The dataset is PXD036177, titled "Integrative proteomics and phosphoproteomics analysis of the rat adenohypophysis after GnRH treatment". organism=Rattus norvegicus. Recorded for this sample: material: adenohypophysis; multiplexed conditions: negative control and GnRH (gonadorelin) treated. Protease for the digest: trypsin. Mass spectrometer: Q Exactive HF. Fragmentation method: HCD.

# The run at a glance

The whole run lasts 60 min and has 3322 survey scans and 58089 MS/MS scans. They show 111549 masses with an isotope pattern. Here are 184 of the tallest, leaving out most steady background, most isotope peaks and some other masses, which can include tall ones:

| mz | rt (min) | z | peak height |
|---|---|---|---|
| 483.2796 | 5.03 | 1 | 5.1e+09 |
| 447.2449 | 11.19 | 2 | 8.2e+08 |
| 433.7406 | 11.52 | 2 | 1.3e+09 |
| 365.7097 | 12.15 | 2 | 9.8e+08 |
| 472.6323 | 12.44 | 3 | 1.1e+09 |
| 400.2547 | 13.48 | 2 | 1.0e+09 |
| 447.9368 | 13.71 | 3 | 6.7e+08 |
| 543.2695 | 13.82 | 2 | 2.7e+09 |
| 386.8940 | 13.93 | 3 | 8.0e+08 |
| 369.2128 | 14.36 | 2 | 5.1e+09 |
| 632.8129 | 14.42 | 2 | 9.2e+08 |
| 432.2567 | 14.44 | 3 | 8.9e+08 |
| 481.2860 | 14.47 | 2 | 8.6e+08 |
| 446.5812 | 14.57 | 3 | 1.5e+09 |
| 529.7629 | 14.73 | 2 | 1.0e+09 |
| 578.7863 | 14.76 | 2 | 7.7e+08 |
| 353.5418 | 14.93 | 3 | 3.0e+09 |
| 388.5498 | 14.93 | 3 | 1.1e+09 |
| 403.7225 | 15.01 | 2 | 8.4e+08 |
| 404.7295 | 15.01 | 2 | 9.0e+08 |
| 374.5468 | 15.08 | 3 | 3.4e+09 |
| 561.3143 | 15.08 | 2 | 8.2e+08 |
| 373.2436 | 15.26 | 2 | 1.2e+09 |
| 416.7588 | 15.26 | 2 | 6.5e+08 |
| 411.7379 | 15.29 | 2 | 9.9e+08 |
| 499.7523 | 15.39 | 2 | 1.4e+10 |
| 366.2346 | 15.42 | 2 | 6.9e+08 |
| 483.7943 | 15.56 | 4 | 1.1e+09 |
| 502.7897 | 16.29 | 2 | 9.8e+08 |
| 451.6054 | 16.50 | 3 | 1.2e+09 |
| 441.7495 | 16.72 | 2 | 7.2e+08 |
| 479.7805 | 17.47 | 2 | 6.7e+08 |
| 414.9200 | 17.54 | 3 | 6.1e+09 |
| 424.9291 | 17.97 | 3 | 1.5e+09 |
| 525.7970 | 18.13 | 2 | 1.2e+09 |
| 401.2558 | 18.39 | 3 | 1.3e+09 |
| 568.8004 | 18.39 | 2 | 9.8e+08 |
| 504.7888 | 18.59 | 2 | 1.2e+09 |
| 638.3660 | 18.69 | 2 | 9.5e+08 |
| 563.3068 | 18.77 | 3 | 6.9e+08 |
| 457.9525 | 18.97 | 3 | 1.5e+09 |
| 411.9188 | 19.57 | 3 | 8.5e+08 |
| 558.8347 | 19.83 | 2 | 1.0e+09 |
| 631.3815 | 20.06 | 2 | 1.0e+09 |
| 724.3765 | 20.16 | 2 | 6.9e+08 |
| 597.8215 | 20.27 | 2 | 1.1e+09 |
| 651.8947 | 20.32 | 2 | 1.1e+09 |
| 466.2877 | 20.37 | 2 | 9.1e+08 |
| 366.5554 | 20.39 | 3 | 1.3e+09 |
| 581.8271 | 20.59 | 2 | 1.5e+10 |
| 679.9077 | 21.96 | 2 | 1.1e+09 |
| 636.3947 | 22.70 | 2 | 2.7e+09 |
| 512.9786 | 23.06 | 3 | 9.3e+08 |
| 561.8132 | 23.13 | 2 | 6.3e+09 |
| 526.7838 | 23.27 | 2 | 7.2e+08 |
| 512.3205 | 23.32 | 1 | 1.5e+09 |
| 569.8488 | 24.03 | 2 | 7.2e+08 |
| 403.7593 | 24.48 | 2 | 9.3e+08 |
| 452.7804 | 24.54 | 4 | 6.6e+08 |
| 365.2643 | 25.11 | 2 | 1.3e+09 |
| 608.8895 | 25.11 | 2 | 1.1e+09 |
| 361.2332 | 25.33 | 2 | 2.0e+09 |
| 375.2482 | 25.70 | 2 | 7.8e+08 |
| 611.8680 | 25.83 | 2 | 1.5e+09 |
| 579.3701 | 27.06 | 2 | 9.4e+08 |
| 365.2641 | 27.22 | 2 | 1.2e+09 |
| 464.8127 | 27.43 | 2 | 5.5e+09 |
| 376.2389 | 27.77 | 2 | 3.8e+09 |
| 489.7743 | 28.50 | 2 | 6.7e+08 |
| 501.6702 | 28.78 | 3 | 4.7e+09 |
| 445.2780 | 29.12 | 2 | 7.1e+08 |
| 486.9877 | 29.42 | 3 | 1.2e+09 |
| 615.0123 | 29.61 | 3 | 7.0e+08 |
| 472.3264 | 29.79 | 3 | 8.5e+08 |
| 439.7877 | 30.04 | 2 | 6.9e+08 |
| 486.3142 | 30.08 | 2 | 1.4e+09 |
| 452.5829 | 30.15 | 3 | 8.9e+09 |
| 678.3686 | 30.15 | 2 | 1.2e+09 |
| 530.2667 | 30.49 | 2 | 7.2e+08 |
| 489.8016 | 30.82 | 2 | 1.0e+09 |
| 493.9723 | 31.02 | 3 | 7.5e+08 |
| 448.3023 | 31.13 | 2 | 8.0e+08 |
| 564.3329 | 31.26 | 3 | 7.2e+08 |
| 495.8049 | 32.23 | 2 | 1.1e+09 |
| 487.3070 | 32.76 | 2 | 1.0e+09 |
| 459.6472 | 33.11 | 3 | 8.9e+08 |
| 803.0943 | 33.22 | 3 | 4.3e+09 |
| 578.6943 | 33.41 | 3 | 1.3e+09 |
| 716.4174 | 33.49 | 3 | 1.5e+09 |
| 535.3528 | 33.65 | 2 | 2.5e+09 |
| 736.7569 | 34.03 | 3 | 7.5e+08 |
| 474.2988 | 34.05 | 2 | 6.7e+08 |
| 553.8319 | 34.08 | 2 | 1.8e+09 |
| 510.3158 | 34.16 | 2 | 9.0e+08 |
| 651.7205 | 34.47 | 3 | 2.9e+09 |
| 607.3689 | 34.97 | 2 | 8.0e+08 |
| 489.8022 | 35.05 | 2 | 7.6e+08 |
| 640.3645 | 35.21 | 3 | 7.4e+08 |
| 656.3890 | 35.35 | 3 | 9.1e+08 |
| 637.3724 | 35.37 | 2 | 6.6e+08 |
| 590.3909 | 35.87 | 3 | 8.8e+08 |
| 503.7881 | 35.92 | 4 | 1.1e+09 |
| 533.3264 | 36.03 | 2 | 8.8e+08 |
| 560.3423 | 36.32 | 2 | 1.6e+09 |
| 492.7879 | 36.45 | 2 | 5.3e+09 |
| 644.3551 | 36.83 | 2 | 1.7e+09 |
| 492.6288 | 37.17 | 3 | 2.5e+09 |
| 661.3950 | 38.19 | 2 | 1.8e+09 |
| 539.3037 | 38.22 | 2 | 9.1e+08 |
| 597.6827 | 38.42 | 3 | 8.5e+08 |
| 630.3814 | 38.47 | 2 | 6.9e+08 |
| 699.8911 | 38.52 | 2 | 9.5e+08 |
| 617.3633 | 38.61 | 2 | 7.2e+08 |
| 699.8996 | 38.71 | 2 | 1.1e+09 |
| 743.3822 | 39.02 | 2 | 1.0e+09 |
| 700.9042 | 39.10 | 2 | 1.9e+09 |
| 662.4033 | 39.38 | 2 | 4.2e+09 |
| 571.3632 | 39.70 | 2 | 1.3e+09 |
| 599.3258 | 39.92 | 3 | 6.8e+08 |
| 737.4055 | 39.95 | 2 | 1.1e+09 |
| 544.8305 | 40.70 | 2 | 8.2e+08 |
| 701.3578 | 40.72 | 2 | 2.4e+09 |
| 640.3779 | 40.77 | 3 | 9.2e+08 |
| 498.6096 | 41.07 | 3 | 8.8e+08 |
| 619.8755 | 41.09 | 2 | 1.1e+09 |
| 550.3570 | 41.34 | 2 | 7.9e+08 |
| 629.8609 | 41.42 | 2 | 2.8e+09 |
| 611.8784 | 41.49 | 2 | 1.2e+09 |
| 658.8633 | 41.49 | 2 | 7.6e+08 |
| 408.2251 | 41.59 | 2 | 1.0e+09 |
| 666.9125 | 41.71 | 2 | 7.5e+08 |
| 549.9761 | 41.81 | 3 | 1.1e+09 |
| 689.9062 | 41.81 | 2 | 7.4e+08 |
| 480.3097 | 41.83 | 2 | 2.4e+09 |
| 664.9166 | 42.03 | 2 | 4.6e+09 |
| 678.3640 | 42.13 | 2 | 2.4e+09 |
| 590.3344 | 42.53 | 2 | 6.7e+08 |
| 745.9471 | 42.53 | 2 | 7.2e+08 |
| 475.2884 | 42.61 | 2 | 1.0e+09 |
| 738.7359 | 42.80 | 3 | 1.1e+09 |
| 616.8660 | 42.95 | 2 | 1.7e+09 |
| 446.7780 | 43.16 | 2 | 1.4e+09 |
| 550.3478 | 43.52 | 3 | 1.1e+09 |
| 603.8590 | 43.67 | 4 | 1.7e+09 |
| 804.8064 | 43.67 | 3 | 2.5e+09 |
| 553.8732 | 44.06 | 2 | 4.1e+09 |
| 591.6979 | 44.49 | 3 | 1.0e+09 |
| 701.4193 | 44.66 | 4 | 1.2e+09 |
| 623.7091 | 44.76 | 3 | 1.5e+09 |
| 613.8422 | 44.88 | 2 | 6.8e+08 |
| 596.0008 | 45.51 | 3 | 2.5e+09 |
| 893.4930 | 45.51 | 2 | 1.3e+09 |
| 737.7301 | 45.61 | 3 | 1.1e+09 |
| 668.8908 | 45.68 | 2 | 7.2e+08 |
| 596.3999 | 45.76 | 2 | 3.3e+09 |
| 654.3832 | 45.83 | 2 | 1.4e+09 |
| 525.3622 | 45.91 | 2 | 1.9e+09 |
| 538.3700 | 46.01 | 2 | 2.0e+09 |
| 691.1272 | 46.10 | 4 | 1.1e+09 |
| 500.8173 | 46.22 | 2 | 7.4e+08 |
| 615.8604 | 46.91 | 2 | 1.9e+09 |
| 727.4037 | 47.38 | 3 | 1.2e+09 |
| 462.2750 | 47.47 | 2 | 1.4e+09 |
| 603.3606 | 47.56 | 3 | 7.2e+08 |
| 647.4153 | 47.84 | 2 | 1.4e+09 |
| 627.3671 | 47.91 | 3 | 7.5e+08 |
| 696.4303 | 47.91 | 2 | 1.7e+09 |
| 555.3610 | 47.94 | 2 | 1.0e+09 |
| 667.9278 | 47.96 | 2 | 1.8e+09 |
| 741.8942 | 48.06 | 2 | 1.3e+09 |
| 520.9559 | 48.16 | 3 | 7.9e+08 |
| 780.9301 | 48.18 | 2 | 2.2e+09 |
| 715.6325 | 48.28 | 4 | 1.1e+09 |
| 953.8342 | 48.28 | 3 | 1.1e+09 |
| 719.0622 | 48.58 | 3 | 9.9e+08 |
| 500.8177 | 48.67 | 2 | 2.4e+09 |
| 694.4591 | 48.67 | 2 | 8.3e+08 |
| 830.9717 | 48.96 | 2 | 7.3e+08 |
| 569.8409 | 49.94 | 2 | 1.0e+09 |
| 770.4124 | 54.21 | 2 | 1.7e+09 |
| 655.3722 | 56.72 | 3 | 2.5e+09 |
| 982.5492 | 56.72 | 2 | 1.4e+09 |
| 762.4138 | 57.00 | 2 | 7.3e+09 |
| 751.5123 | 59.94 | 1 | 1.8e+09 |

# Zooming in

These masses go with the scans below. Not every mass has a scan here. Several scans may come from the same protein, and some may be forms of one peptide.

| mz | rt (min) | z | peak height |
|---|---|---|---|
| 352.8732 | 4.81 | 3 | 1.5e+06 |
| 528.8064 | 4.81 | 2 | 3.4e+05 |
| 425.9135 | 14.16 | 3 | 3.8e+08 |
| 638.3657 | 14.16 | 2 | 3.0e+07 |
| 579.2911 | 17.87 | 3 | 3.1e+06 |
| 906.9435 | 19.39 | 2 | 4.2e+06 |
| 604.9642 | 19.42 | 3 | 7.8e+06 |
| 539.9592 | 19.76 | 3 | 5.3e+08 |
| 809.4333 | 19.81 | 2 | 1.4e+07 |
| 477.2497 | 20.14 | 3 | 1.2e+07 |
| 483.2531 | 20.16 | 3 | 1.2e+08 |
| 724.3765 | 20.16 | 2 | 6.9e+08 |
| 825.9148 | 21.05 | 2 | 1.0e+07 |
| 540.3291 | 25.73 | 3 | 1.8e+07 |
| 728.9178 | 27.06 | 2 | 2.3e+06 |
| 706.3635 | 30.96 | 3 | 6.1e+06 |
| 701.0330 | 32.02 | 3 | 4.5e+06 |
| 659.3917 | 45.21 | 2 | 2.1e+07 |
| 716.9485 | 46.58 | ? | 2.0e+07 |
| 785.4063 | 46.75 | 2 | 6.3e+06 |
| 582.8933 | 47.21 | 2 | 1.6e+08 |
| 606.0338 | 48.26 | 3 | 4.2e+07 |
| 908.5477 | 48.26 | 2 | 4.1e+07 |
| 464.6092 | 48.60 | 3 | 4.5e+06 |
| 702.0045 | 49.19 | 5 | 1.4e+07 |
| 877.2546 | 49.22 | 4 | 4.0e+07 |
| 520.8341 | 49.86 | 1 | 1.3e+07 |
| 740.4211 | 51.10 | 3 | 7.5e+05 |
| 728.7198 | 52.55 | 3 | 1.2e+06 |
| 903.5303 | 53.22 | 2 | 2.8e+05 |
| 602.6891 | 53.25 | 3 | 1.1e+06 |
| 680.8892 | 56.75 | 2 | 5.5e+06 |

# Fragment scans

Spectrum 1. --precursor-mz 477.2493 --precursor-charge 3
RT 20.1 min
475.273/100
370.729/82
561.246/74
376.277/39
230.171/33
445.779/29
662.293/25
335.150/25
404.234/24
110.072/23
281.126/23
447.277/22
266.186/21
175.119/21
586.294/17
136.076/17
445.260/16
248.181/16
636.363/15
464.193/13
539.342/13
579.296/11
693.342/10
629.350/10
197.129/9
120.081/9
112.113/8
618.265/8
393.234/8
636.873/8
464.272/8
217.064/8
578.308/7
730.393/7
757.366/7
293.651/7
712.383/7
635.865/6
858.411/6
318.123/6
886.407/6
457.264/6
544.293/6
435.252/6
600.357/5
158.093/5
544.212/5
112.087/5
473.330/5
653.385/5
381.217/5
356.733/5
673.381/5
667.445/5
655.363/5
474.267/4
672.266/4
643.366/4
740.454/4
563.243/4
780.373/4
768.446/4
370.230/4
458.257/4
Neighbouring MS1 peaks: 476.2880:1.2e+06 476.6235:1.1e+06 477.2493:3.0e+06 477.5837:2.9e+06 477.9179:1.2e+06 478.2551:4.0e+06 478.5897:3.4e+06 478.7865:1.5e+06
Assigned peaks: 475.273 (b3), 561.246 (y4), 230.171 (whole tag), 662.293 (y5), 335.150 (y2), 404.234 (b2), 281.126 (y4^2+), 447.277 (a3), 175.119 (y1), 464.193 (y3), 197.129 (internal-T[Dehydrated]I), 757.366 (y6-H2O), 858.411 (y7), 318.123 (y2-NH3), 457.264 (b3-H2O), 158.093 (y1-NH3), 112.087 (immonium R-NH3), 655.363 (b5), 740.454 (a6), 768.446 (b6)
Top candidate: [TMT6plex]-SSAPT[Dehydrated]ITPEC[Carbamidomethyl]R
Posterior probability: 0.60
Lower-ranked matches: [TMT6plex]-SSAPTIT[Dehydrated]PEC[Carbamidomethyl]R (confidence 0.10)
Source protein: Secretogranin-1 (Chgb, O35314), if the peptide is right

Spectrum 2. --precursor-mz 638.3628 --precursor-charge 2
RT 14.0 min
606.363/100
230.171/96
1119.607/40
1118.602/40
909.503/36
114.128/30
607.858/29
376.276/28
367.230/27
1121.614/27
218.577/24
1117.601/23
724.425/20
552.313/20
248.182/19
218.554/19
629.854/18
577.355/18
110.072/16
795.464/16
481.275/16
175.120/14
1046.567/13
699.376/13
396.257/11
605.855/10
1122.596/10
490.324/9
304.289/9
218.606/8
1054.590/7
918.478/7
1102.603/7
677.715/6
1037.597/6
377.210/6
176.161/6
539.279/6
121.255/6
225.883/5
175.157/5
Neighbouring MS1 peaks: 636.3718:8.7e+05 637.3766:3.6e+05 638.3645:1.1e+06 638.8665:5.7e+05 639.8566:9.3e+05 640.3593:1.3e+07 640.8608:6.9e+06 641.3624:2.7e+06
Assigned peaks: 230.171 (whole tag), 909.503 (y6), 376.276 (y1), 367.230 (b1), 724.425 (y4), 552.313 (b3), 629.854 (precursor-NH3^2+), 577.355 (y3), 110.072 (immonium H), 795.464 (y5), 481.275 (b2), 699.376 (b4), 490.324 (y2)
Top candidate: [TMT6plex]-HNAFSNK[TMT6plex]
Posterior probability: 0.99
Source protein: Secretogranin-1 (Chgb, O35314)

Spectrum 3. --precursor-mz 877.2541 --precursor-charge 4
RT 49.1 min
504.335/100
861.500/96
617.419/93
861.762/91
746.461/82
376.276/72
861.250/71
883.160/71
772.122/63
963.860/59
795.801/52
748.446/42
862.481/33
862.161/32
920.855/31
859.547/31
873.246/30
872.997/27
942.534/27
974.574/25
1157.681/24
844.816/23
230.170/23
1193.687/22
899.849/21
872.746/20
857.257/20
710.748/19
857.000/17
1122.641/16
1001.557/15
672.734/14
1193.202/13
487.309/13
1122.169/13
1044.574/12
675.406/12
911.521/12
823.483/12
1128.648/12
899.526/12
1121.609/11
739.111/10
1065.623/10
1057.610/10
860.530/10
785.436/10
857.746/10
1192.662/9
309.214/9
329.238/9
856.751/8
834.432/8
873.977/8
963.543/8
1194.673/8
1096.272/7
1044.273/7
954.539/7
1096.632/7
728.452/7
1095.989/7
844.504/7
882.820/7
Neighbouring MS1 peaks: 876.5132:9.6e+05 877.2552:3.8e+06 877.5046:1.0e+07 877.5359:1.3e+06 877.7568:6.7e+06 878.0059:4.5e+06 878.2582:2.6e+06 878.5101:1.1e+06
Assigned peaks: 504.335 (y2), 861.500 (precursor-CH4SO^4+ iso1), 617.419 (y3), 746.461 (y4), 376.276 (y1), 861.250 (precursor-CH4SO^4+), 883.160 (b17^3+), 772.122 (b14^3+), 963.860 (b19^3+), 795.801 (b15^3+), 748.446 (b13^3+), 920.855 (b18^3+), 859.547 (y5), 873.246 (precursor-NH3^4+ iso1), 872.997 (precursor-NH3^4+), 974.574 (y6), 1157.681 (b14^2+), 844.816 (b16^3+), 230.170 (whole tag), 872.746 (precursor-H2O^4+), 710.748 (b12^3+), 1001.557 (b20^3+), 672.734 (b11^3+), 1193.202 (b15^2+), 487.309 (y2-NH3), 1122.169 (b13^2+), 1128.648 (y8-CH4SO), 1121.609 (y7), 1065.623 (b12^2+), 1057.610 (y7-CH4SO), 1192.662 (y8), 309.214 (y3^2+), 329.238 (b1), 728.452 (y4-H2O)
Top candidate: [TMT6plex]-VLTEEEK[TMT6plex]K[TMT6plex]ELENLAAM[Oxidation]DLELQK[TMT6plex]
Posterior probability: 0.99
Source protein: Secretogranin-1 (Chgb, O35314)

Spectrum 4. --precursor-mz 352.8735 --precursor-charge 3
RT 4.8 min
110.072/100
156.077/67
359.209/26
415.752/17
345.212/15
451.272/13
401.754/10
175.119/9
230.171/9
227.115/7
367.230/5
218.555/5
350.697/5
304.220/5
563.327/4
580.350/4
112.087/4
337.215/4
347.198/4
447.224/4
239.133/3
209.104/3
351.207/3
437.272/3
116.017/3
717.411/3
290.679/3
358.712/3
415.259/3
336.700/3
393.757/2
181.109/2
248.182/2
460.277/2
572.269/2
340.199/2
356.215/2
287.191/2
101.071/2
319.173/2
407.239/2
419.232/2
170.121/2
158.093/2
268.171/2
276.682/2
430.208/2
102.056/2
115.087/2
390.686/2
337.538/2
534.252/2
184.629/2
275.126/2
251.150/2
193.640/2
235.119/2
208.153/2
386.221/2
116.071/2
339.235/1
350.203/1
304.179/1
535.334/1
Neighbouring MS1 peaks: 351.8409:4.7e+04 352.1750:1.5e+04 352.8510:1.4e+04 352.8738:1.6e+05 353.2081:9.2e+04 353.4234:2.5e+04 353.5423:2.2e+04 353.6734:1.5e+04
Assigned peaks: 110.072 (immonium H), 156.077 (y1), 359.209 (b4^2+), 415.752 (b5^2+), 451.272 (b6^2+), 230.171 (whole tag), 227.115 (y2), 350.697 (b4-NH3^2+), 563.327 (b3-NH3), 580.350 (b3), 112.087 (immonium R-NH3), 347.198 (precursor-NH3^3+), 239.133 (y4^2+), 209.104 (y2-H2O), 717.411 (b4), 290.679 (b3^2+), 340.199 (y3), 407.239 (b5-NH3^2+), 275.126 (internal-HH), 251.150 (internal-HL), 193.640 (b1^2+), 350.203 (b4-H2O^2+)
Top candidate: [TMT6plex]-RGHHLAH
Posterior probability: 0.95
Source protein: Secretogranin-1 (Chgb, O35314)

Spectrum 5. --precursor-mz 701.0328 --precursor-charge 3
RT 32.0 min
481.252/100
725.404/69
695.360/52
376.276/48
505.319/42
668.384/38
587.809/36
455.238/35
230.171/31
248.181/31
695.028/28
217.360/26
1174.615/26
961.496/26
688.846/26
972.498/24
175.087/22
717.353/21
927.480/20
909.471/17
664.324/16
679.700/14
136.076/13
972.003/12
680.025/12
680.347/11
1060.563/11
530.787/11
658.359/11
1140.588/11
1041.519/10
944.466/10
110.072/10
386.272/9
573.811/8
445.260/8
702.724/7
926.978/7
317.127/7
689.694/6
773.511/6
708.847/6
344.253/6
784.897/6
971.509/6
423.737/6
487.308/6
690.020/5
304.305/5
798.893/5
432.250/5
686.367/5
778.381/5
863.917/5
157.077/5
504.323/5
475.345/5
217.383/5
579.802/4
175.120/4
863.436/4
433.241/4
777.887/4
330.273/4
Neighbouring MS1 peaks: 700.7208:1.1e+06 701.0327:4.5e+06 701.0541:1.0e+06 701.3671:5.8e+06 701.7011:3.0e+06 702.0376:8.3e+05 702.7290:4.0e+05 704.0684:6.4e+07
Assigned peaks: 481.252 (b6^2+), 725.404 (y4), 695.360 (precursor-NH3^3+), 376.276 (y1), 505.319 (y2), 668.384 (y3), 587.809 (b8^2+), 455.238 (y5-H2O^2+), 230.171 (whole tag), 695.028 (precursor-H2O^3+), 1174.615 (b8), 961.496 (b6), 688.846 (b9^2+), 717.353 (b10^2+), 927.480 (y5), 909.471 (y5-H2O), 136.076 (immonium Y), 1060.563 (b7), 530.787 (b7^2+), 1140.588 (y7), 1041.519 (y6), 944.466 (b6-NH3), 386.272 (b1), 317.127 (internal-NW[Oxidation]), 708.847 (b10-NH3^2+), 423.737 (b5^2+), 487.308 (y2-H2O), 798.893 (b11^2+)
Top candidate: [TMT6plex]-RPFSEDVNW[Oxidation]GYEK[TMT6plex]
Posterior probability: 0.90
Source protein: Secretogranin-1 (Chgb, O35314)

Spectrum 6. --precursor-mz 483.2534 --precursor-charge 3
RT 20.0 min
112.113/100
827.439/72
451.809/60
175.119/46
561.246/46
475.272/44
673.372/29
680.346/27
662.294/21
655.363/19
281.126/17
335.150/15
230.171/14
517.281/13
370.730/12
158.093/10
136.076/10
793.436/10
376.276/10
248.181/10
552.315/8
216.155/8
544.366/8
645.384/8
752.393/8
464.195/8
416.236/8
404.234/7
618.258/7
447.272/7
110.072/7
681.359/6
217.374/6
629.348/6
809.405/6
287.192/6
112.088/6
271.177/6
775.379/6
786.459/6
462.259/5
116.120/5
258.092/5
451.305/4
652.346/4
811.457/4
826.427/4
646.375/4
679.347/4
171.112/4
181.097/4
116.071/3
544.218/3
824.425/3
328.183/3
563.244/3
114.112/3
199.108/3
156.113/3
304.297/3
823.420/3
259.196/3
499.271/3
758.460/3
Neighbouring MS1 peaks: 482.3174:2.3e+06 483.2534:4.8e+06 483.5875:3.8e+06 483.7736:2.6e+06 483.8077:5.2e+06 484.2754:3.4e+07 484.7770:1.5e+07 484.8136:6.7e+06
Assigned peaks: 175.119 (y1), 561.246 (y4), 475.272 (b3), 673.372 (b5), 662.294 (y5), 655.363 (b5-H2O), 281.126 (y4^2+), 335.150 (y2), 230.171 (whole tag), 158.093 (y1-NH3), 464.195 (y3), 404.234 (b2), 447.272 (a3), 112.088 (immonium R-NH3), 775.379 (y6), 786.459 (b6), 544.218 (y4-NH3), 758.460 (a6)
Top candidate: [TMT6plex]-SSAPTITPEC[Carbamidomethyl]R
Posterior probability: 0.99
Source protein: Secretogranin-1 (Chgb, O35314)

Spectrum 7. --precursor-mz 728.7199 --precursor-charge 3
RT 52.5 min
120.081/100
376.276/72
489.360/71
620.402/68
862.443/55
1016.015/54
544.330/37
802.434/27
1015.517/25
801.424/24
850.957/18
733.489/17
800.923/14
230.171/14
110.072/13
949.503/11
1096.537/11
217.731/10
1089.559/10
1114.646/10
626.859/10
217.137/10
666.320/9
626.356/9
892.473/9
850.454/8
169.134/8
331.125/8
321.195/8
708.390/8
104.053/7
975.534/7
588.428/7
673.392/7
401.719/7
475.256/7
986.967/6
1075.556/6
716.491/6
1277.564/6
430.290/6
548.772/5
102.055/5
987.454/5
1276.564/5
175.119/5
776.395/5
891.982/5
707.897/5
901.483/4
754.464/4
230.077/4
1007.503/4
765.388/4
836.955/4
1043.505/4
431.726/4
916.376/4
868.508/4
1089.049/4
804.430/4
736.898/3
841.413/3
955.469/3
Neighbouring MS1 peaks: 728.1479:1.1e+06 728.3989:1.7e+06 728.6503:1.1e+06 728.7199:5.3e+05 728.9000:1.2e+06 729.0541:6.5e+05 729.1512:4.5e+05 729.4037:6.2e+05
Assigned peaks: 120.081 (immonium F), 862.443 (y8), 802.434 (b5), 230.171 (whole tag), 949.503 (b6), 1096.537 (b7), 666.320 (y6), 104.053 (immonium M), 975.534 (y9), 673.392 (b4), 102.055 (immonium E), 175.119 (y1), 765.388 (y7), 431.726 (y8^2+)
Top candidate: [TMT6plex]-LAMQEFM[Oxidation]ILPVGAESFR
Posterior probability: 0.99
Source protein: Gamma-enolase (Eno2, P07323)
Likely co-fragmented peptide: [TMT6plex]-SINPLGGFVHYGEVTNDFIMLK[TMT6plex] (4+), giving 376.276 (y1), 430.290 (b2), 489.360 (y2), 544.330 (b3), 620.402 (y3), 733.489 (y4), 754.464 (b5), 868.508 (b7), 1114.646 (b9)

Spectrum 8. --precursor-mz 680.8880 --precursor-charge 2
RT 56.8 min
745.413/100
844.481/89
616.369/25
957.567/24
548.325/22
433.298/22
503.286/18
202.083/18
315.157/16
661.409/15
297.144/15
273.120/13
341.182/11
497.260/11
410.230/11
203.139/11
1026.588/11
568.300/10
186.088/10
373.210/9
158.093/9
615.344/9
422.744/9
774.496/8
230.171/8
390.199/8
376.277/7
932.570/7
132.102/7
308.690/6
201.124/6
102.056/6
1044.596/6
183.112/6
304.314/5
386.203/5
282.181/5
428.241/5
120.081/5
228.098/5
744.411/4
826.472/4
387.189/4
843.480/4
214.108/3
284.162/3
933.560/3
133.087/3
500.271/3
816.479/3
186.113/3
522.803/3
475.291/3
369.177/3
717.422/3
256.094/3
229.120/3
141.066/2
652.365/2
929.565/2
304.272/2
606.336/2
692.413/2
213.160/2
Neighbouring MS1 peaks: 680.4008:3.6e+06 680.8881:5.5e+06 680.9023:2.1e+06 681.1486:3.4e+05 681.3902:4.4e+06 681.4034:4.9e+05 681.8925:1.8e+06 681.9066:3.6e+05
Assigned peaks: 745.413 (b4), 844.481 (b5), 616.369 (b3), 957.567 (b6), 503.286 (b2), 202.083 (internal-SN), 273.120 (internal-SNA), 203.139 (y2), 1026.588 (b7-H2O), 186.088 (internal-NA), 158.093 (internal-NA-CO), 230.171 (whole tag), 390.199 (b1), 132.102 (y1), 201.124 (internal-LS), 102.056 (immonium E), 1044.596 (b7), 183.112 (internal-LS-H2O), 386.203 (y4-H2O), 826.472 (b5-H2O), 387.189 (y4-NH3), 500.271 (y5-NH3), 475.291 (a2), 717.422 (a4), 229.120 (internal-EV), 929.565 (a6), 213.160 (internal-VL)
Top candidate: [TMT6plex]-C[Carbamidomethyl]IIEVLSNAL
Posterior probability: 0.99
Source protein: Secretogranin-1 (Chgb, O35314)

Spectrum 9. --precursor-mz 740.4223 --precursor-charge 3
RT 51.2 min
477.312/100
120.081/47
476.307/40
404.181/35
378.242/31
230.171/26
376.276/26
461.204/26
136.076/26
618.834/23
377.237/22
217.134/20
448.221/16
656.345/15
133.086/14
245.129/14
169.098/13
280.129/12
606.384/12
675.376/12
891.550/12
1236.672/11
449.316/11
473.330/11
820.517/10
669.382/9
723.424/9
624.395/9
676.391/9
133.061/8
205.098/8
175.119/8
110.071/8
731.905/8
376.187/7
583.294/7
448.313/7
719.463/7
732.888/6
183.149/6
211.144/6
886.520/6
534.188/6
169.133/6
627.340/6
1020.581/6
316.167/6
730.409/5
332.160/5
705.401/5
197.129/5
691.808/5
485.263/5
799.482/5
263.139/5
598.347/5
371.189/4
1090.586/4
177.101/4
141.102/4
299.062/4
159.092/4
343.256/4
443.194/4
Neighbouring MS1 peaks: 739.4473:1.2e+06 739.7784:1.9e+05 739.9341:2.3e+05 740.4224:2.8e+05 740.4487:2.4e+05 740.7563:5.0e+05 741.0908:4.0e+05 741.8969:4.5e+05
Assigned peaks: 120.081 (immonium F), 230.171 (whole tag), 618.834 (b10^2+), 448.221 (y4), 280.129 (y2), 675.376 (b11^2+), 1236.672 (b10), 133.061 (y1), 110.071 (immonium H), 731.905 (b12^2+), 886.520 (b15^2+)
Top candidate: [TMT6plex]-HIAQLAGNSDLILPVPAFN
Posterior probability: 0.50
Source protein: Gamma-enolase (Eno2, P07323), if the peptide is right

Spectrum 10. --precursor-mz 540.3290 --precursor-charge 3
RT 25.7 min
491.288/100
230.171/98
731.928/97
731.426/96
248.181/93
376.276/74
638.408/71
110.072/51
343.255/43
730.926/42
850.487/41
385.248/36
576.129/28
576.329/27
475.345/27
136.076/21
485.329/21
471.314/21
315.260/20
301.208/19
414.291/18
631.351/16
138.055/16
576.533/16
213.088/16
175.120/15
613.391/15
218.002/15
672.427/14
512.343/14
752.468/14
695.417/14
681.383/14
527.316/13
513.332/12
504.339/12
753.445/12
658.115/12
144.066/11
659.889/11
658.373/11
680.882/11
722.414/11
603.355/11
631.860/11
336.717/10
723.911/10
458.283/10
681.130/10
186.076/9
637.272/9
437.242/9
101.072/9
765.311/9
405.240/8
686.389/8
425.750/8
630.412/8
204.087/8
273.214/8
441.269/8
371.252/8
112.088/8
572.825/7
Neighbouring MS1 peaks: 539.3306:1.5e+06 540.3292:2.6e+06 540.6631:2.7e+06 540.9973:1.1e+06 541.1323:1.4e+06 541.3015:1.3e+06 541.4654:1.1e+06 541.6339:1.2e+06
Assigned peaks: 491.288 (b7^2+), 230.171 (whole tag), 376.276 (y1), 638.408 (y3), 850.487 (y5), 385.248 (b5^2+), 475.345 (y2), 136.076 (immonium Y), 485.329 (b3), 301.208 (b1), 414.291 (b2), 613.391 (b4), 752.468 (b5-NH3), 659.889 (y9^2+), 101.072 (immonium Q), 425.750 (y5^2+), 273.214 (a1), 112.088 (immonium R-NH3), 572.825 (b8^2+)
Top candidate: [TMT6plex]-ALAQRPDYVK[TMT6plex]
Posterior probability: 0.99
Source protein: Anaphase promoting complex subunit 7 (Anapc7, D3ZIT4)

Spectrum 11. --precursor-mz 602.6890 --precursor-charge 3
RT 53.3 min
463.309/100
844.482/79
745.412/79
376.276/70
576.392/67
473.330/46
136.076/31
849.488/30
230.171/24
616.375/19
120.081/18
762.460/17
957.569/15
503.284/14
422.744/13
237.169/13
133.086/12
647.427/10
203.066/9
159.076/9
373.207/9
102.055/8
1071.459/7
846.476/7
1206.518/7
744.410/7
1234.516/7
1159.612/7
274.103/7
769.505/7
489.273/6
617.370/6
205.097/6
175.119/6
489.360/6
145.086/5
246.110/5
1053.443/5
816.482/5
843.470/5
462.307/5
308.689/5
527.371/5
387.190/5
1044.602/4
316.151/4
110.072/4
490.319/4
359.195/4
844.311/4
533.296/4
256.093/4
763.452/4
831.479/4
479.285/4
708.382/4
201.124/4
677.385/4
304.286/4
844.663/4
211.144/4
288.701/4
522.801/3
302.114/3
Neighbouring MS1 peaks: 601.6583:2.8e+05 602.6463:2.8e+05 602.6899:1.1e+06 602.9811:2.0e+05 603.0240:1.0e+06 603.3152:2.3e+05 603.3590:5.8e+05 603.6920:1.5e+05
Against scan 8, this peptide measures about 445.28 Da heavier. The peaks in common include scan 8's b2, b3, b4, b5, b6 and b7.
Assigned peaks: 463.309 (y2), 844.482 (b5), 745.412 (b4), 376.276 (y1), 576.392 (y3), 849.488 (y6), 230.171 (whole tag), 616.375 (b3), 762.460 (y5), 957.569 (b6), 503.284 (b2), 647.427 (y4), 203.066 (internal-SN[Deamidated]), 102.055 (immonium E), 1159.612 (b8), 274.103 (internal-SN[Deamidated]A), 816.482 (a5), 387.190 (internal-LSN[Deamidated]A), 1044.602 (b7), 316.151 (internal-LSN[Deamidated]), 256.093 (internal-SN[Deamidated]A-H2O), 831.479 (y6-H2O), 201.124 (internal-LS), 288.701 (y3^2+)
Top candidate: [TMT6plex]-C[Carbamidomethyl]IIEVLSN[Deamidated]ALSK[TMT6plex]
Posterior probability: 0.99
Source protein: Secretogranin-1 (Chgb, O35314)

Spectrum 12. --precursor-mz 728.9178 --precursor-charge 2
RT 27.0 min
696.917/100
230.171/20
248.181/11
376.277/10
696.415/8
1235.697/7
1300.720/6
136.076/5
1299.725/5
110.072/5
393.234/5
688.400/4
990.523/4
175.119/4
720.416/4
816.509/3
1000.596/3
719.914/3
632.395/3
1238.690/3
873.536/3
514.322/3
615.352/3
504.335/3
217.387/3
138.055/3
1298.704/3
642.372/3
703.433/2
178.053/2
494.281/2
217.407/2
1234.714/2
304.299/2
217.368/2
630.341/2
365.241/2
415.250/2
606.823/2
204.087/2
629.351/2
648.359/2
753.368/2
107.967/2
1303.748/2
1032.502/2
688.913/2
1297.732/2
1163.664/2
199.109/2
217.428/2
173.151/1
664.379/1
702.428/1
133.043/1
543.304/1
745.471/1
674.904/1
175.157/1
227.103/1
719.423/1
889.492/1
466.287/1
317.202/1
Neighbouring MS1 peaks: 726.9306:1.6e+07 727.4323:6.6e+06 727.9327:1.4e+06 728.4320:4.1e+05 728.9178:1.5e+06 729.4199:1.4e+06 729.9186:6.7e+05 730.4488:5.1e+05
Assigned peaks: 696.917 (precursor-CH4SO^2+), 230.171 (whole tag), 376.277 (y1), 136.076 (immonium Y), 393.234 (b1), 720.416 (precursor-H2O^2+ iso1), 816.509 (y5), 1000.596 (y7-CH4SO), 719.914 (precursor-H2O^2+), 632.395 (y3), 504.335 (y2), 494.281 (b2), 365.241 (a1), 648.359 (b4-CH4SO), 745.471 (y4), 889.492 (b6-CH4SO), 466.287 (a2)
Top candidate: [TMT6plex]-YTM[Oxidation]ALQQK[TMT6plex]
Posterior probability: 0.90
Source protein: Anaphase promoting complex subunit 7 (Anapc7, D3ZIT4)

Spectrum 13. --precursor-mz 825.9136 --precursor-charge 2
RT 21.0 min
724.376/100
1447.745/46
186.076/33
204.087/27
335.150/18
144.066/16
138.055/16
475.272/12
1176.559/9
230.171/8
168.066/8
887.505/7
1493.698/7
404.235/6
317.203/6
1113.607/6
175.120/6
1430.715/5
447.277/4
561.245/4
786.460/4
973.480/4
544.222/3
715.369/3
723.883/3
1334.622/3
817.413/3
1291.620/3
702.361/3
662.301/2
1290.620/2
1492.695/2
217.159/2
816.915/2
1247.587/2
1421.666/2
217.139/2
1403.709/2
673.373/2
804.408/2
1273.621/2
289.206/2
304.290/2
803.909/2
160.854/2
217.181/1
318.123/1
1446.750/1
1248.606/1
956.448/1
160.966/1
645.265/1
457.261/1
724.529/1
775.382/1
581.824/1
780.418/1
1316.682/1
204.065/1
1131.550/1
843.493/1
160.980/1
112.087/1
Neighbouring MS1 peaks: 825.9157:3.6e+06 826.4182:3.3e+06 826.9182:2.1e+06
Assigned peaks: 724.376 (Y0^2+), 1447.745 (Y0), 186.076 (ox HexNAc-H2O), 204.087 (ox HexNAc), 335.150 (y2), 144.066 (ox HexNAc fragment), 138.055 (ox HexNAc fragment), 475.272 (b3), 230.171 (whole tag), 168.066 (ox HexNAc-2H2O), 887.505 (b7), 404.235 (b2), 317.203 (b1), 1113.607 (b9), 175.120 (y1), 447.277 (a3), 561.245 (y4), 786.460 (b6), 973.480 (y8), 544.222 (y4-NH3), 662.301 (y5), 673.373 (b5), 1273.621 (b10), 289.206 (a1), 318.123 (y2-NH3), 956.448 (y8-NH3), 645.265 (y5-NH3), 457.261 (b3-H2O), 775.382 (y6), 1131.550 (y10), 112.087 (immonium R-NH3)
Top candidate: [TMT6plex]-SSAPTITPEC[Carbamidomethyl]R with O-linked sugar of composition HexNAc1 (+203.079 Da) (unlocalised)
Posterior probability: 0.90
Source protein: Secretogranin-1 (Chgb, O35314)

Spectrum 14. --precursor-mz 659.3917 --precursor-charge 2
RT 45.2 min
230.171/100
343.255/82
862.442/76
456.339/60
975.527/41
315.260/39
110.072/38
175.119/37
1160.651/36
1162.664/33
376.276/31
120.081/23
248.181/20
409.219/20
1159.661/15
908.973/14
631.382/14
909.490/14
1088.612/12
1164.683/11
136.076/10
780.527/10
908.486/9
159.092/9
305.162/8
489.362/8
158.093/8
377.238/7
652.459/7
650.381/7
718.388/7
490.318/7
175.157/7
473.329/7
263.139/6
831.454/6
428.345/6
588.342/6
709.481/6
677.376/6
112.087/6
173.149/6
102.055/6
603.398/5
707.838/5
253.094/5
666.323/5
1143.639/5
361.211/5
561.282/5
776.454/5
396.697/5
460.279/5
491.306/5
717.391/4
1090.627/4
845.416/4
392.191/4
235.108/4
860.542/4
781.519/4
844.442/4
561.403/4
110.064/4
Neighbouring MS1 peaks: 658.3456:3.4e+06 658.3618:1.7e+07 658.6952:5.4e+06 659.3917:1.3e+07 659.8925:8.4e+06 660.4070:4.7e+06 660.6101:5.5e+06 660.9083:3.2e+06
Relative to scan 7, this peptide measures about 866.37 Da lighter. Shared peaks include that scan's y1, y6, y8 and y9.
Assigned peaks: 230.171 (whole tag), 343.255 (b1), 862.442 (y8), 456.339 (b2), 975.527 (y9), 315.260 (a1), 175.119 (y1), 120.081 (immonium F), 409.219 (y3), 305.162 (y2-NH3), 158.093 (y1-NH3), 652.459 (b4), 650.381 (precursor-H2O^2+), 428.345 (a2), 709.481 (b5), 112.087 (immonium R-NH3), 102.055 (immonium E), 666.323 (y6), 845.416 (y8-NH3), 392.191 (y3-NH3), 235.108 (internal-SF)
Top candidate: [TMT6plex]-ILPVGAESFR
Posterior probability: 0.99
Source protein: Gamma-enolase (Eno2, P07323)

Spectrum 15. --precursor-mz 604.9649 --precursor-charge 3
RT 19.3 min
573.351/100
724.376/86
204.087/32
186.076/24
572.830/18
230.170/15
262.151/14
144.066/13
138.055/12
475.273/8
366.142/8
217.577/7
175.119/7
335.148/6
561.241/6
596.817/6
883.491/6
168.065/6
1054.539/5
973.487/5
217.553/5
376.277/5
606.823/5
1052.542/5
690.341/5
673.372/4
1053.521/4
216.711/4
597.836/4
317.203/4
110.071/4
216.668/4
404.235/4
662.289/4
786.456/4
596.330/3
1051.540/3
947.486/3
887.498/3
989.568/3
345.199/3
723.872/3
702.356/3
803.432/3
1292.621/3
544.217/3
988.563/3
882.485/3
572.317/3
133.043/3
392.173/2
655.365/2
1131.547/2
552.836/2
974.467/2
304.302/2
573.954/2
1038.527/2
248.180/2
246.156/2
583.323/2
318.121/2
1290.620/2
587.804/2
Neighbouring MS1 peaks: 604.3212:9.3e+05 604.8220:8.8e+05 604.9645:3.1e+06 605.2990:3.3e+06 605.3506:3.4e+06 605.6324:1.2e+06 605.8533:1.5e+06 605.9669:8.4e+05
Assigned peaks: 724.376 (Y0^2+), 204.087 (ox HexNAc), 186.076 (ox HexNAc-H2O), 230.170 (whole tag), 144.066 (ox HexNAc fragment), 138.055 (ox HexNAc fragment), 475.273 (b3), 366.142 (ox HexHexNAc), 175.119 (y1), 335.148 (y2), 561.241 (y4), 168.065 (ox HexNAc-2H2O), 973.487 (y8), 673.372 (b5), 317.203 (b1), 404.235 (b2), 662.289 (y5), 786.456 (b6), 887.498 (b7), 544.217 (y4-NH3), 572.317 (b4), 133.043 (immonium C(cam)), 655.365 (b5-H2O), 1131.547 (y10), 318.121 (y2-NH3)
Top candidate: [TMT6plex]-SSAPTITPEC[Carbamidomethyl]R with O-linked sugar of composition HexNAc1Hex1 (+365.132 Da); the site is not settled
Posterior probability: 0.90
Source protein: Secretogranin-1 (Chgb, O35314)

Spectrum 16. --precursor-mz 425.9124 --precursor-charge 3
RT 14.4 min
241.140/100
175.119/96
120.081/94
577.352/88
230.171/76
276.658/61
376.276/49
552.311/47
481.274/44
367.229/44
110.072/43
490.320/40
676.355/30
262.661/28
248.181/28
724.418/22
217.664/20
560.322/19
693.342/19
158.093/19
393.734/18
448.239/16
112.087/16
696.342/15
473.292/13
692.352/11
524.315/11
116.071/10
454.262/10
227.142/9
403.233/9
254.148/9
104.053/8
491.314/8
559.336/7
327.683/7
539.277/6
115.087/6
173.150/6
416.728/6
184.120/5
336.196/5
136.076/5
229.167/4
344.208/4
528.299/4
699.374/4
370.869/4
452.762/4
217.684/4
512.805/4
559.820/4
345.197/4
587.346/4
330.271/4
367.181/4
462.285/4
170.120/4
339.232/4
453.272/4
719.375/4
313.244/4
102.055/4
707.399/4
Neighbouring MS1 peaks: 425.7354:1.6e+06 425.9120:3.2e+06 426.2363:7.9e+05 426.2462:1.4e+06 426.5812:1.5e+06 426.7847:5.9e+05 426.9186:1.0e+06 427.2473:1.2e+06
The same neutral mass as scan 2, at another charge and at about the same time. The peaks in common include that scan's b1, b2, b3, b4, y1, y2, y3 and y4.
Assigned peaks: 241.140 (b2^2+), 120.081 (immonium F), 577.352 (y3), 230.171 (whole tag), 276.658 (b3^2+), 376.276 (y1), 552.311 (b3), 481.274 (b2), 367.229 (b1), 110.072 (immonium H), 490.320 (y2), 724.418 (y4), 560.322 (y3-NH3), 473.292 (y2-NH3), 524.315 (a3), 559.336 (y3-H2O), 184.120 (b1^2+), 699.374 (b4), 339.232 (a1), 707.399 (y4-NH3)
Top candidate: [TMT6plex]-HNAFSNK[TMT6plex]
Posterior probability: 0.99
Source protein: Secretogranin-1 (Chgb, O35314)

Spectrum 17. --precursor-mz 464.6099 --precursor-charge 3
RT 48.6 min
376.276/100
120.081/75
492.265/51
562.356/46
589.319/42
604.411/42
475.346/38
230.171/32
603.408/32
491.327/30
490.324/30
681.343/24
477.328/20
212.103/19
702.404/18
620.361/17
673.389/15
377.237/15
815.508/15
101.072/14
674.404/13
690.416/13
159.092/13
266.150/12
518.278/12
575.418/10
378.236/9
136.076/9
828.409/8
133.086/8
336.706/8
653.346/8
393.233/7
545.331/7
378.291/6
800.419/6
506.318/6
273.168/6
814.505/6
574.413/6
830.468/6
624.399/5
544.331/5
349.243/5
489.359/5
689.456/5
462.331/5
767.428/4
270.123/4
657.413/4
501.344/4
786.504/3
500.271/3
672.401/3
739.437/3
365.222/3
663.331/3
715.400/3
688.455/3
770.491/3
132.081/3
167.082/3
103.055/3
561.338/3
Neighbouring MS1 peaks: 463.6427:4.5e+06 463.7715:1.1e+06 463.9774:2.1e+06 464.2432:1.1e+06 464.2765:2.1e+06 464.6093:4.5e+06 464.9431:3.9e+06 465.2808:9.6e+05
Assigned peaks: 376.276 (y1), 120.081 (immonium F), 492.265 (b2), 562.356 (y2), 589.319 (b3), 230.171 (whole tag), 702.404 (b4), 673.389 (y3-NH3), 377.237 (b1), 101.072 (immonium Q), 674.404 (a4), 690.416 (y3), 159.092 (immonium W), 545.331 (y2-NH3), 273.168 (y2-NH3^2+), 830.468 (b5), 349.243 (a1), 672.401 (y3-H2O)
Top candidate: [TMT6plex]-FDPLQWK[TMT6plex]
Posterior probability: 0.99
Source protein: Secretogranin-1 (Chgb, O35314)

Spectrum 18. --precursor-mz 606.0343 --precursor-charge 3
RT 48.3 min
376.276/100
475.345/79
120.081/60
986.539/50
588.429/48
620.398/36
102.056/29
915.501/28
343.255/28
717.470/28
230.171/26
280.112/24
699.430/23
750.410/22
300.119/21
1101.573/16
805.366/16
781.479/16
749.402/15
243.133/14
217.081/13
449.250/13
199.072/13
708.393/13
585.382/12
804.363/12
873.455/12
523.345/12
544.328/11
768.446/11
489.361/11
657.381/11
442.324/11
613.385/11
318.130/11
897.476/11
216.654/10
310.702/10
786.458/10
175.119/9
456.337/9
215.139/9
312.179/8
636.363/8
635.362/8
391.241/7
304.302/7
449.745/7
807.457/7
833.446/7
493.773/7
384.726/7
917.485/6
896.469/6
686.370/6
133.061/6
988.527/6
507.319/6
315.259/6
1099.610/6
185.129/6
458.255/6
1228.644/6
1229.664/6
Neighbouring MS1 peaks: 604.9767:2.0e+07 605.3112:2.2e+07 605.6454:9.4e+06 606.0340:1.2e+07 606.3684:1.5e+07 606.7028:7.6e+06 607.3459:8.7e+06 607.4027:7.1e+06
Assigned peaks: 376.276 (y1), 475.345 (y2), 986.539 (b7), 588.429 (y3), 102.056 (immonium E), 915.501 (b6), 343.255 (b1), 717.470 (y4), 230.171 (whole tag), 699.430 (b4), 243.133 (internal-LE), 217.081 (internal-SE), 199.072 (internal-SE-H2O), 585.382 (b3), 768.446 (b5-H2O), 786.458 (b5), 456.337 (b2), 215.139 (internal-LE-CO), 315.259 (a1), 185.129 (internal-AL)
Top candidate: [TMT6plex]-ILENSEALELVK[TMT6plex]
Posterior probability: 0.99
Source protein: Gamma-enolase (Eno2, P07323)

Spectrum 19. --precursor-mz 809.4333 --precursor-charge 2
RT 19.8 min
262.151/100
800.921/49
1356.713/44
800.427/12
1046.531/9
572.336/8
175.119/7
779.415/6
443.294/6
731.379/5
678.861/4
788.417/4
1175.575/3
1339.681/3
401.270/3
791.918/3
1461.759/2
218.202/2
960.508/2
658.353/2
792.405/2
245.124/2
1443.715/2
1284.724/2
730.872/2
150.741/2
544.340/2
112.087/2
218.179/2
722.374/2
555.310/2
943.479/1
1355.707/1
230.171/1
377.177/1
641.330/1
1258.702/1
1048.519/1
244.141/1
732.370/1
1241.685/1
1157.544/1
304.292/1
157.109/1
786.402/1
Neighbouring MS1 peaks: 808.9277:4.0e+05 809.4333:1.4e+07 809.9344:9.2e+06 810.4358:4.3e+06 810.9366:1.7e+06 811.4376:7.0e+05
Assigned peaks: 262.151 (y2), 800.921 (precursor-NH3^2+), 1356.713 (b11), 800.427 (precursor-H2O^2+), 1046.531 (y10), 572.336 (b3), 175.119 (y1), 443.294 (b2), 678.861 (b11^2+), 1175.575 (y11), 1339.681 (b11-NH3), 960.508 (b7), 658.353 (y6), 245.124 (y2-NH3), 544.340 (a3), 112.087 (immonium R-NH3), 722.374 (b12^2+), 555.310 (b3-NH3), 943.479 (b7-NH3), 230.171 (whole tag), 377.177 (y3), 641.330 (y6-NH3), 244.141 (y2-H2O), 1241.685 (b10), 157.109 (y1-H2O)
Top candidate: [TMT6plex]-GREPGAYPALDSR
Posterior probability: 0.99
Source protein: Secretogranin-1 (Chgb, O35314)

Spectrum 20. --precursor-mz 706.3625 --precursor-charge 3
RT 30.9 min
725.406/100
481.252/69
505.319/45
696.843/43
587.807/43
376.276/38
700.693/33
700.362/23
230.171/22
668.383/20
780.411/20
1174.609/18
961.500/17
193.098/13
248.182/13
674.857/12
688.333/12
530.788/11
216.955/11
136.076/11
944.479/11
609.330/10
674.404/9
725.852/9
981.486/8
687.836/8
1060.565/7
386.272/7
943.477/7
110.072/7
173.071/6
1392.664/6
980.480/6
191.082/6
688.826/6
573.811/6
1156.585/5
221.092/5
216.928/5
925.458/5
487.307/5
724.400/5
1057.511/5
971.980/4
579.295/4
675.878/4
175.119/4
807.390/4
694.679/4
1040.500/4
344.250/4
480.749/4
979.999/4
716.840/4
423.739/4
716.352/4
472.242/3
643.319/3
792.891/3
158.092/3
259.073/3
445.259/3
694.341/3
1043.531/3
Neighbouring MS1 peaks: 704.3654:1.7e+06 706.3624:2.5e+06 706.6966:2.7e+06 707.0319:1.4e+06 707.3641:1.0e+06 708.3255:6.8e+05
Relative to scan 5, this peptide measures about 15.99 Da heavier. The peaks in common include scan 5's b7, b7^2+, b8, b8^2+, y1, y2, y3 and y4. Moved by the same mass, divided by the ion's charge: that scan's b9^2+ to 696.843, y5 to 943.477, y6 to 1057.511, y7 to 1156.585.
Assigned peaks: 725.406 (y4), 481.252 (b6^2+), 505.319 (y2), 696.843 (b9^2+), 587.807 (b8^2+), 376.276 (y1), 700.693 (precursor-NH3^3+), 700.362 (precursor-H2O^3+), 230.171 (whole tag), 668.383 (y3), 1174.609 (b8), 961.500 (b6), 193.098 (internal-GY-CO), 688.333 (b9-NH3^2+), 530.788 (b7^2+), 136.076 (immonium Y), 944.479 (b6-NH3), 687.836 (b9-H2O^2+), 1060.565 (b7), 386.272 (b1), 943.477 (y5), 1392.664 (b9), 1156.585 (y7), 221.092 (internal-GY), 925.458 (y5-H2O), 487.307 (y2-H2O), 1057.511 (y6), 579.295 (b8-NH3^2+), 1040.500 (y6-NH3), 716.840 (b10-NH3^2+), 423.739 (b5^2+), 716.352 (b10-H2O^2+), 472.242 (y5^2+), 1043.531 (b7-NH3)
Top candidate: [TMT6plex]-RPFSEDVNW[Dioxidation]GYEK[TMT6plex]
Posterior probability: 0.90
Source protein: Secretogranin-1 (Chgb, O35314)

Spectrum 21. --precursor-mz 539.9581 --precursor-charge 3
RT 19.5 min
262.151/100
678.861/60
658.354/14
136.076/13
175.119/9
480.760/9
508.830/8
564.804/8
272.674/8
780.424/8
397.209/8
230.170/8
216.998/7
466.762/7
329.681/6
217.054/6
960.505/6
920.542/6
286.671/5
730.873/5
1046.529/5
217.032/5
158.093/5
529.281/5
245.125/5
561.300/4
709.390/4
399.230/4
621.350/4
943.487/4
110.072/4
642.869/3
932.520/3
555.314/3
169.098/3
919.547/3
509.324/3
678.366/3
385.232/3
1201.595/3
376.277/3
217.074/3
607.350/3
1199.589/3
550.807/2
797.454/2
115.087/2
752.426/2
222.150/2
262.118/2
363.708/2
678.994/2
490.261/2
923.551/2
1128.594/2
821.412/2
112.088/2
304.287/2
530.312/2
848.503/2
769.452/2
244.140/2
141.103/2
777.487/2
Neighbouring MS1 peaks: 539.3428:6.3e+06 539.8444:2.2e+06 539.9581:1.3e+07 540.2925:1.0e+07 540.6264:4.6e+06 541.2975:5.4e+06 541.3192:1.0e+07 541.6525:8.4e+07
The same neutral mass as scan 19, at another charge and at about the same time. Shared peaks include that scan's b7, b11^2+, y1, y2, y6 and y10.
Assigned peaks: 262.151 (y2), 678.861 (b11^2+), 658.354 (y6), 136.076 (immonium Y), 175.119 (y1), 480.760 (b7^2+), 564.804 (b9^2+), 780.424 (b6-NH3), 397.209 (internal-PALD), 230.170 (whole tag), 329.681 (y6^2+), 960.505 (b7), 286.671 (b3^2+), 1046.529 (y10), 158.093 (y1-NH3), 529.281 (b8^2+), 245.125 (y2-NH3), 561.300 (y5), 709.390 (b5-NH3), 399.230 (b6^2+), 621.350 (b10^2+), 943.487 (b7-NH3), 932.520 (a7), 555.314 (b3-NH3), 169.098 (internal-PA), 797.454 (b6), 222.150 (b2^2+), 363.708 (b5^2+), 490.261 (y4), 1128.594 (b9), 821.412 (y7), 112.088 (immonium R-NH3), 769.452 (a6), 244.140 (y2-H2O), 141.103 (internal-PA-CO)
Top candidate: [TMT6plex]-GREPGAYPALDSR
Posterior probability: 0.99
Source protein: Secretogranin-1 (Chgb, O35314)

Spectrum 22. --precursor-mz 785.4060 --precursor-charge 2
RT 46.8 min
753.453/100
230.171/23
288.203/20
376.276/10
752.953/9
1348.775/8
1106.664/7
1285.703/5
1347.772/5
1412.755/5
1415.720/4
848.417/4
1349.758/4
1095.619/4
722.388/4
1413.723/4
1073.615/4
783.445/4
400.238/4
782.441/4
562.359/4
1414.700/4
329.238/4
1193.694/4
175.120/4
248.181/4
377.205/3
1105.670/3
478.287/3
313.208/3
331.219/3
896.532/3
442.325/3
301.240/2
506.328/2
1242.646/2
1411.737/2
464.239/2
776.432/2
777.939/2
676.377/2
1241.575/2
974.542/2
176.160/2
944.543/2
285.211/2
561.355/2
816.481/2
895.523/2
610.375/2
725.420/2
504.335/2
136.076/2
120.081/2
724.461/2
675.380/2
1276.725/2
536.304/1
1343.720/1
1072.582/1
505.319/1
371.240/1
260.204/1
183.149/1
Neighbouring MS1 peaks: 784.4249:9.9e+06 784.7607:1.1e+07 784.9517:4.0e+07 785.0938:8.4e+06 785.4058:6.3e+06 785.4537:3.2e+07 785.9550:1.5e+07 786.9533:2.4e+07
Assigned peaks: 230.171 (whole tag), 376.276 (y1), 848.417 (b5), 722.388 (y3), 329.238 (b1), 442.325 (b2), 301.240 (a1), 1241.575 (y7), 536.304 (y2)
Top candidate: [TMT6plex]-VLC[Carbamidomethyl]MDWC[Carbamidomethyl]K[TMT6plex]
Posterior probability: 0.90
Source protein: Guanine nucleotide-binding protein subunit beta-5 (Gnb5, P62882)

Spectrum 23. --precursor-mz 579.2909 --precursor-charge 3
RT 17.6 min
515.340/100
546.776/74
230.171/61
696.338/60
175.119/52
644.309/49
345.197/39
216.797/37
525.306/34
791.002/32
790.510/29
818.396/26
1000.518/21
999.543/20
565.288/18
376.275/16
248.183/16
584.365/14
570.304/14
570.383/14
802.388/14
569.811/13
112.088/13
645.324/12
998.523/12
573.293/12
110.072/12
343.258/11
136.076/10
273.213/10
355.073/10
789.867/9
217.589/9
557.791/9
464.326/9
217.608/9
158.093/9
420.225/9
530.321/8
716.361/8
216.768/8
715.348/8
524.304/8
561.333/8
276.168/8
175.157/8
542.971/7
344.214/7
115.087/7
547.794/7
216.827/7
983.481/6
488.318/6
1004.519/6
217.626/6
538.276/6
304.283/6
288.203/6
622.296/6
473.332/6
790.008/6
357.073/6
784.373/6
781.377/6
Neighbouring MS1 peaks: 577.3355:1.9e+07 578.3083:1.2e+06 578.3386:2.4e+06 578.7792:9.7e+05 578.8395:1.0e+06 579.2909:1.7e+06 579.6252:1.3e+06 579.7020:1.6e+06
Assigned peaks: 546.776 (y10^2+), 230.171 (whole tag), 696.338 (y13^2+), 175.119 (y1), 644.309 (b4), 345.197 (b1), 818.396 (y7-NH3), 802.388 (b6), 112.088 (immonium R-NH3), 573.293 (precursor-H2O^3+), 557.791 (b9^2+), 158.093 (y1-NH3), 420.225 (y4), 715.348 (b5), 538.276 (y10-NH3^2+), 622.296 (y5), 784.373 (b6-H2O), 781.377 (b13^2+)
Top candidate: [TMT6plex]-DPSDASVGRW[Oxidation]ASSR
Posterior probability: 0.90
Source protein: Secretogranin-1 (Chgb, O35314)

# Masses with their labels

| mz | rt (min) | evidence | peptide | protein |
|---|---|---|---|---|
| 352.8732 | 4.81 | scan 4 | [TMT6plex]-RGHHLAH | Chgb |
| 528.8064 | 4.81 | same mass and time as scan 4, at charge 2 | [TMT6plex]-RGHHLAH | Chgb |
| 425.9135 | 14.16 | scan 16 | [TMT6plex]-HNAFSNK[TMT6plex] | Chgb |
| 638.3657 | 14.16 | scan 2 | [TMT6plex]-HNAFSNK[TMT6plex] | Chgb |
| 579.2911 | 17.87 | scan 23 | [TMT6plex]-DPSDASVGRW[Oxidation]ASSR | Chgb |
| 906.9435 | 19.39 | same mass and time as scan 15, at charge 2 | [TMT6plex]-SSAPTITPEC[Carbamidomethyl]R with O-linked sugar of composition HexNAc1Hex1 (+365.132 Da); the site is not settled | Chgb |
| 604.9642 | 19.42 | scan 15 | [TMT6plex]-SSAPTITPEC[Carbamidomethyl]R plus O-linked sugar of composition HexNAc1Hex1 (+365.132 Da), site not determined | Chgb |
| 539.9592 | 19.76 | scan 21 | [TMT6plex]-GREPGAYPALDSR | Chgb |
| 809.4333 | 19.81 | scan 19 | [TMT6plex]-GREPGAYPALDSR | Chgb |
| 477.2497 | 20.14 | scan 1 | [TMT6plex]-SSAPT[Dehydrated]ITPEC[Carbamidomethyl]R (uncertain) | Chgb, if the peptide is right |
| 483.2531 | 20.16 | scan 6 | [TMT6plex]-SSAPTITPEC[Carbamidomethyl]R | Chgb |
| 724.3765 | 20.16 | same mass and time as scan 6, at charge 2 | [TMT6plex]-SSAPTITPEC[Carbamidomethyl]R | Chgb |
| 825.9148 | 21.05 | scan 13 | [TMT6plex]-SSAPTITPEC[Carbamidomethyl]R and O-linked sugar of composition HexNAc1 (+203.079 Da), position not fixed by the fragments | Chgb |
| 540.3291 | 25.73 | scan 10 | [TMT6plex]-ALAQRPDYVK[TMT6plex] | Anapc7 |
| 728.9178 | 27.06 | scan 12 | [TMT6plex]-YTM[Oxidation]ALQQK[TMT6plex] | Anapc7 |
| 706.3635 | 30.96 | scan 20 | [TMT6plex]-RPFSEDVNW[Dioxidation]GYEK[TMT6plex] | Chgb |
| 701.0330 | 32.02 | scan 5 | [TMT6plex]-RPFSEDVNW[Oxidation]GYEK[TMT6plex] | Chgb |
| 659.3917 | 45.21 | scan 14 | [TMT6plex]-ILPVGAESFR | Eno2 |
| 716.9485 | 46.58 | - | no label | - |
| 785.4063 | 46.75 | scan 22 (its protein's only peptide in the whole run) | [TMT6plex]-VLC[Carbamidomethyl]MDWC[Carbamidomethyl]K[TMT6plex] | Gnb5 (rests on one peptide) |
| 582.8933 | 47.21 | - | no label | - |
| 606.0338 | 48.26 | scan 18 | [TMT6plex]-ILENSEALELVK[TMT6plex] | Eno2 |
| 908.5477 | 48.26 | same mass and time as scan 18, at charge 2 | [TMT6plex]-ILENSEALELVK[TMT6plex] | Eno2 |
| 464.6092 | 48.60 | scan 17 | [TMT6plex]-FDPLQWK[TMT6plex] | Chgb |
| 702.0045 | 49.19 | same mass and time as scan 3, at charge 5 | [TMT6plex]-VLTEEEK[TMT6plex]K[TMT6plex]ELENLAAM[Oxidation]DLELQK[TMT6plex] | Chgb |
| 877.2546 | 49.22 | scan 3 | [TMT6plex]-VLTEEEK[TMT6plex]K[TMT6plex]ELENLAAM[Oxidation]DLELQK[TMT6plex] | Chgb |
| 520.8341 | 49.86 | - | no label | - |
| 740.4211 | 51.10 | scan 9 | [TMT6plex]-HIAQLAGNSDLILPVPAFN (uncertain) | Eno2, if the peptide is right |
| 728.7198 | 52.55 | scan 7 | [TMT6plex]-LAMQEFM[Oxidation]ILPVGAESFR | Eno2 |
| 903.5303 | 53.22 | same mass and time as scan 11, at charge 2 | [TMT6plex]-C[Carbamidomethyl]IIEVLSN[Deamidated]ALSK[TMT6plex] | Chgb |
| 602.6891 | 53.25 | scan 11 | [TMT6plex]-C[Carbamidomethyl]IIEVLSN[Deamidated]ALSK[TMT6plex] | Chgb |
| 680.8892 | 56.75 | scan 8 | [TMT6plex]-C[Carbamidomethyl]IIEVLSNAL | Chgb |

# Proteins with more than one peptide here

- Scans 2, 3, 4, 5, 6, 8, 11, 13, 15, 16, 17, 19, 20, 21 and 23: 10 peptides of Secretogranin-1 (Chgb, O35314). These scans cover residues 36-58, 88-101, 194-200, 323-329, 418-430, 521-527, 571-583 and 645-666 of its 675 residues. Scan 1 may belong here too.
- Scans 7, 14 and 18: 3 peptides of Gamma-enolase (Eno2, P07323). These scans cover residues 163-179 and 217-228 of its 434 residues. Scan 9 may belong here too.
- Scans 10 and 12: 2 peptides of Anaphase promoting complex subunit 7 (Anapc7, D3ZIT4). These scans cover residues 133-140 and 501-510 of its 632 residues.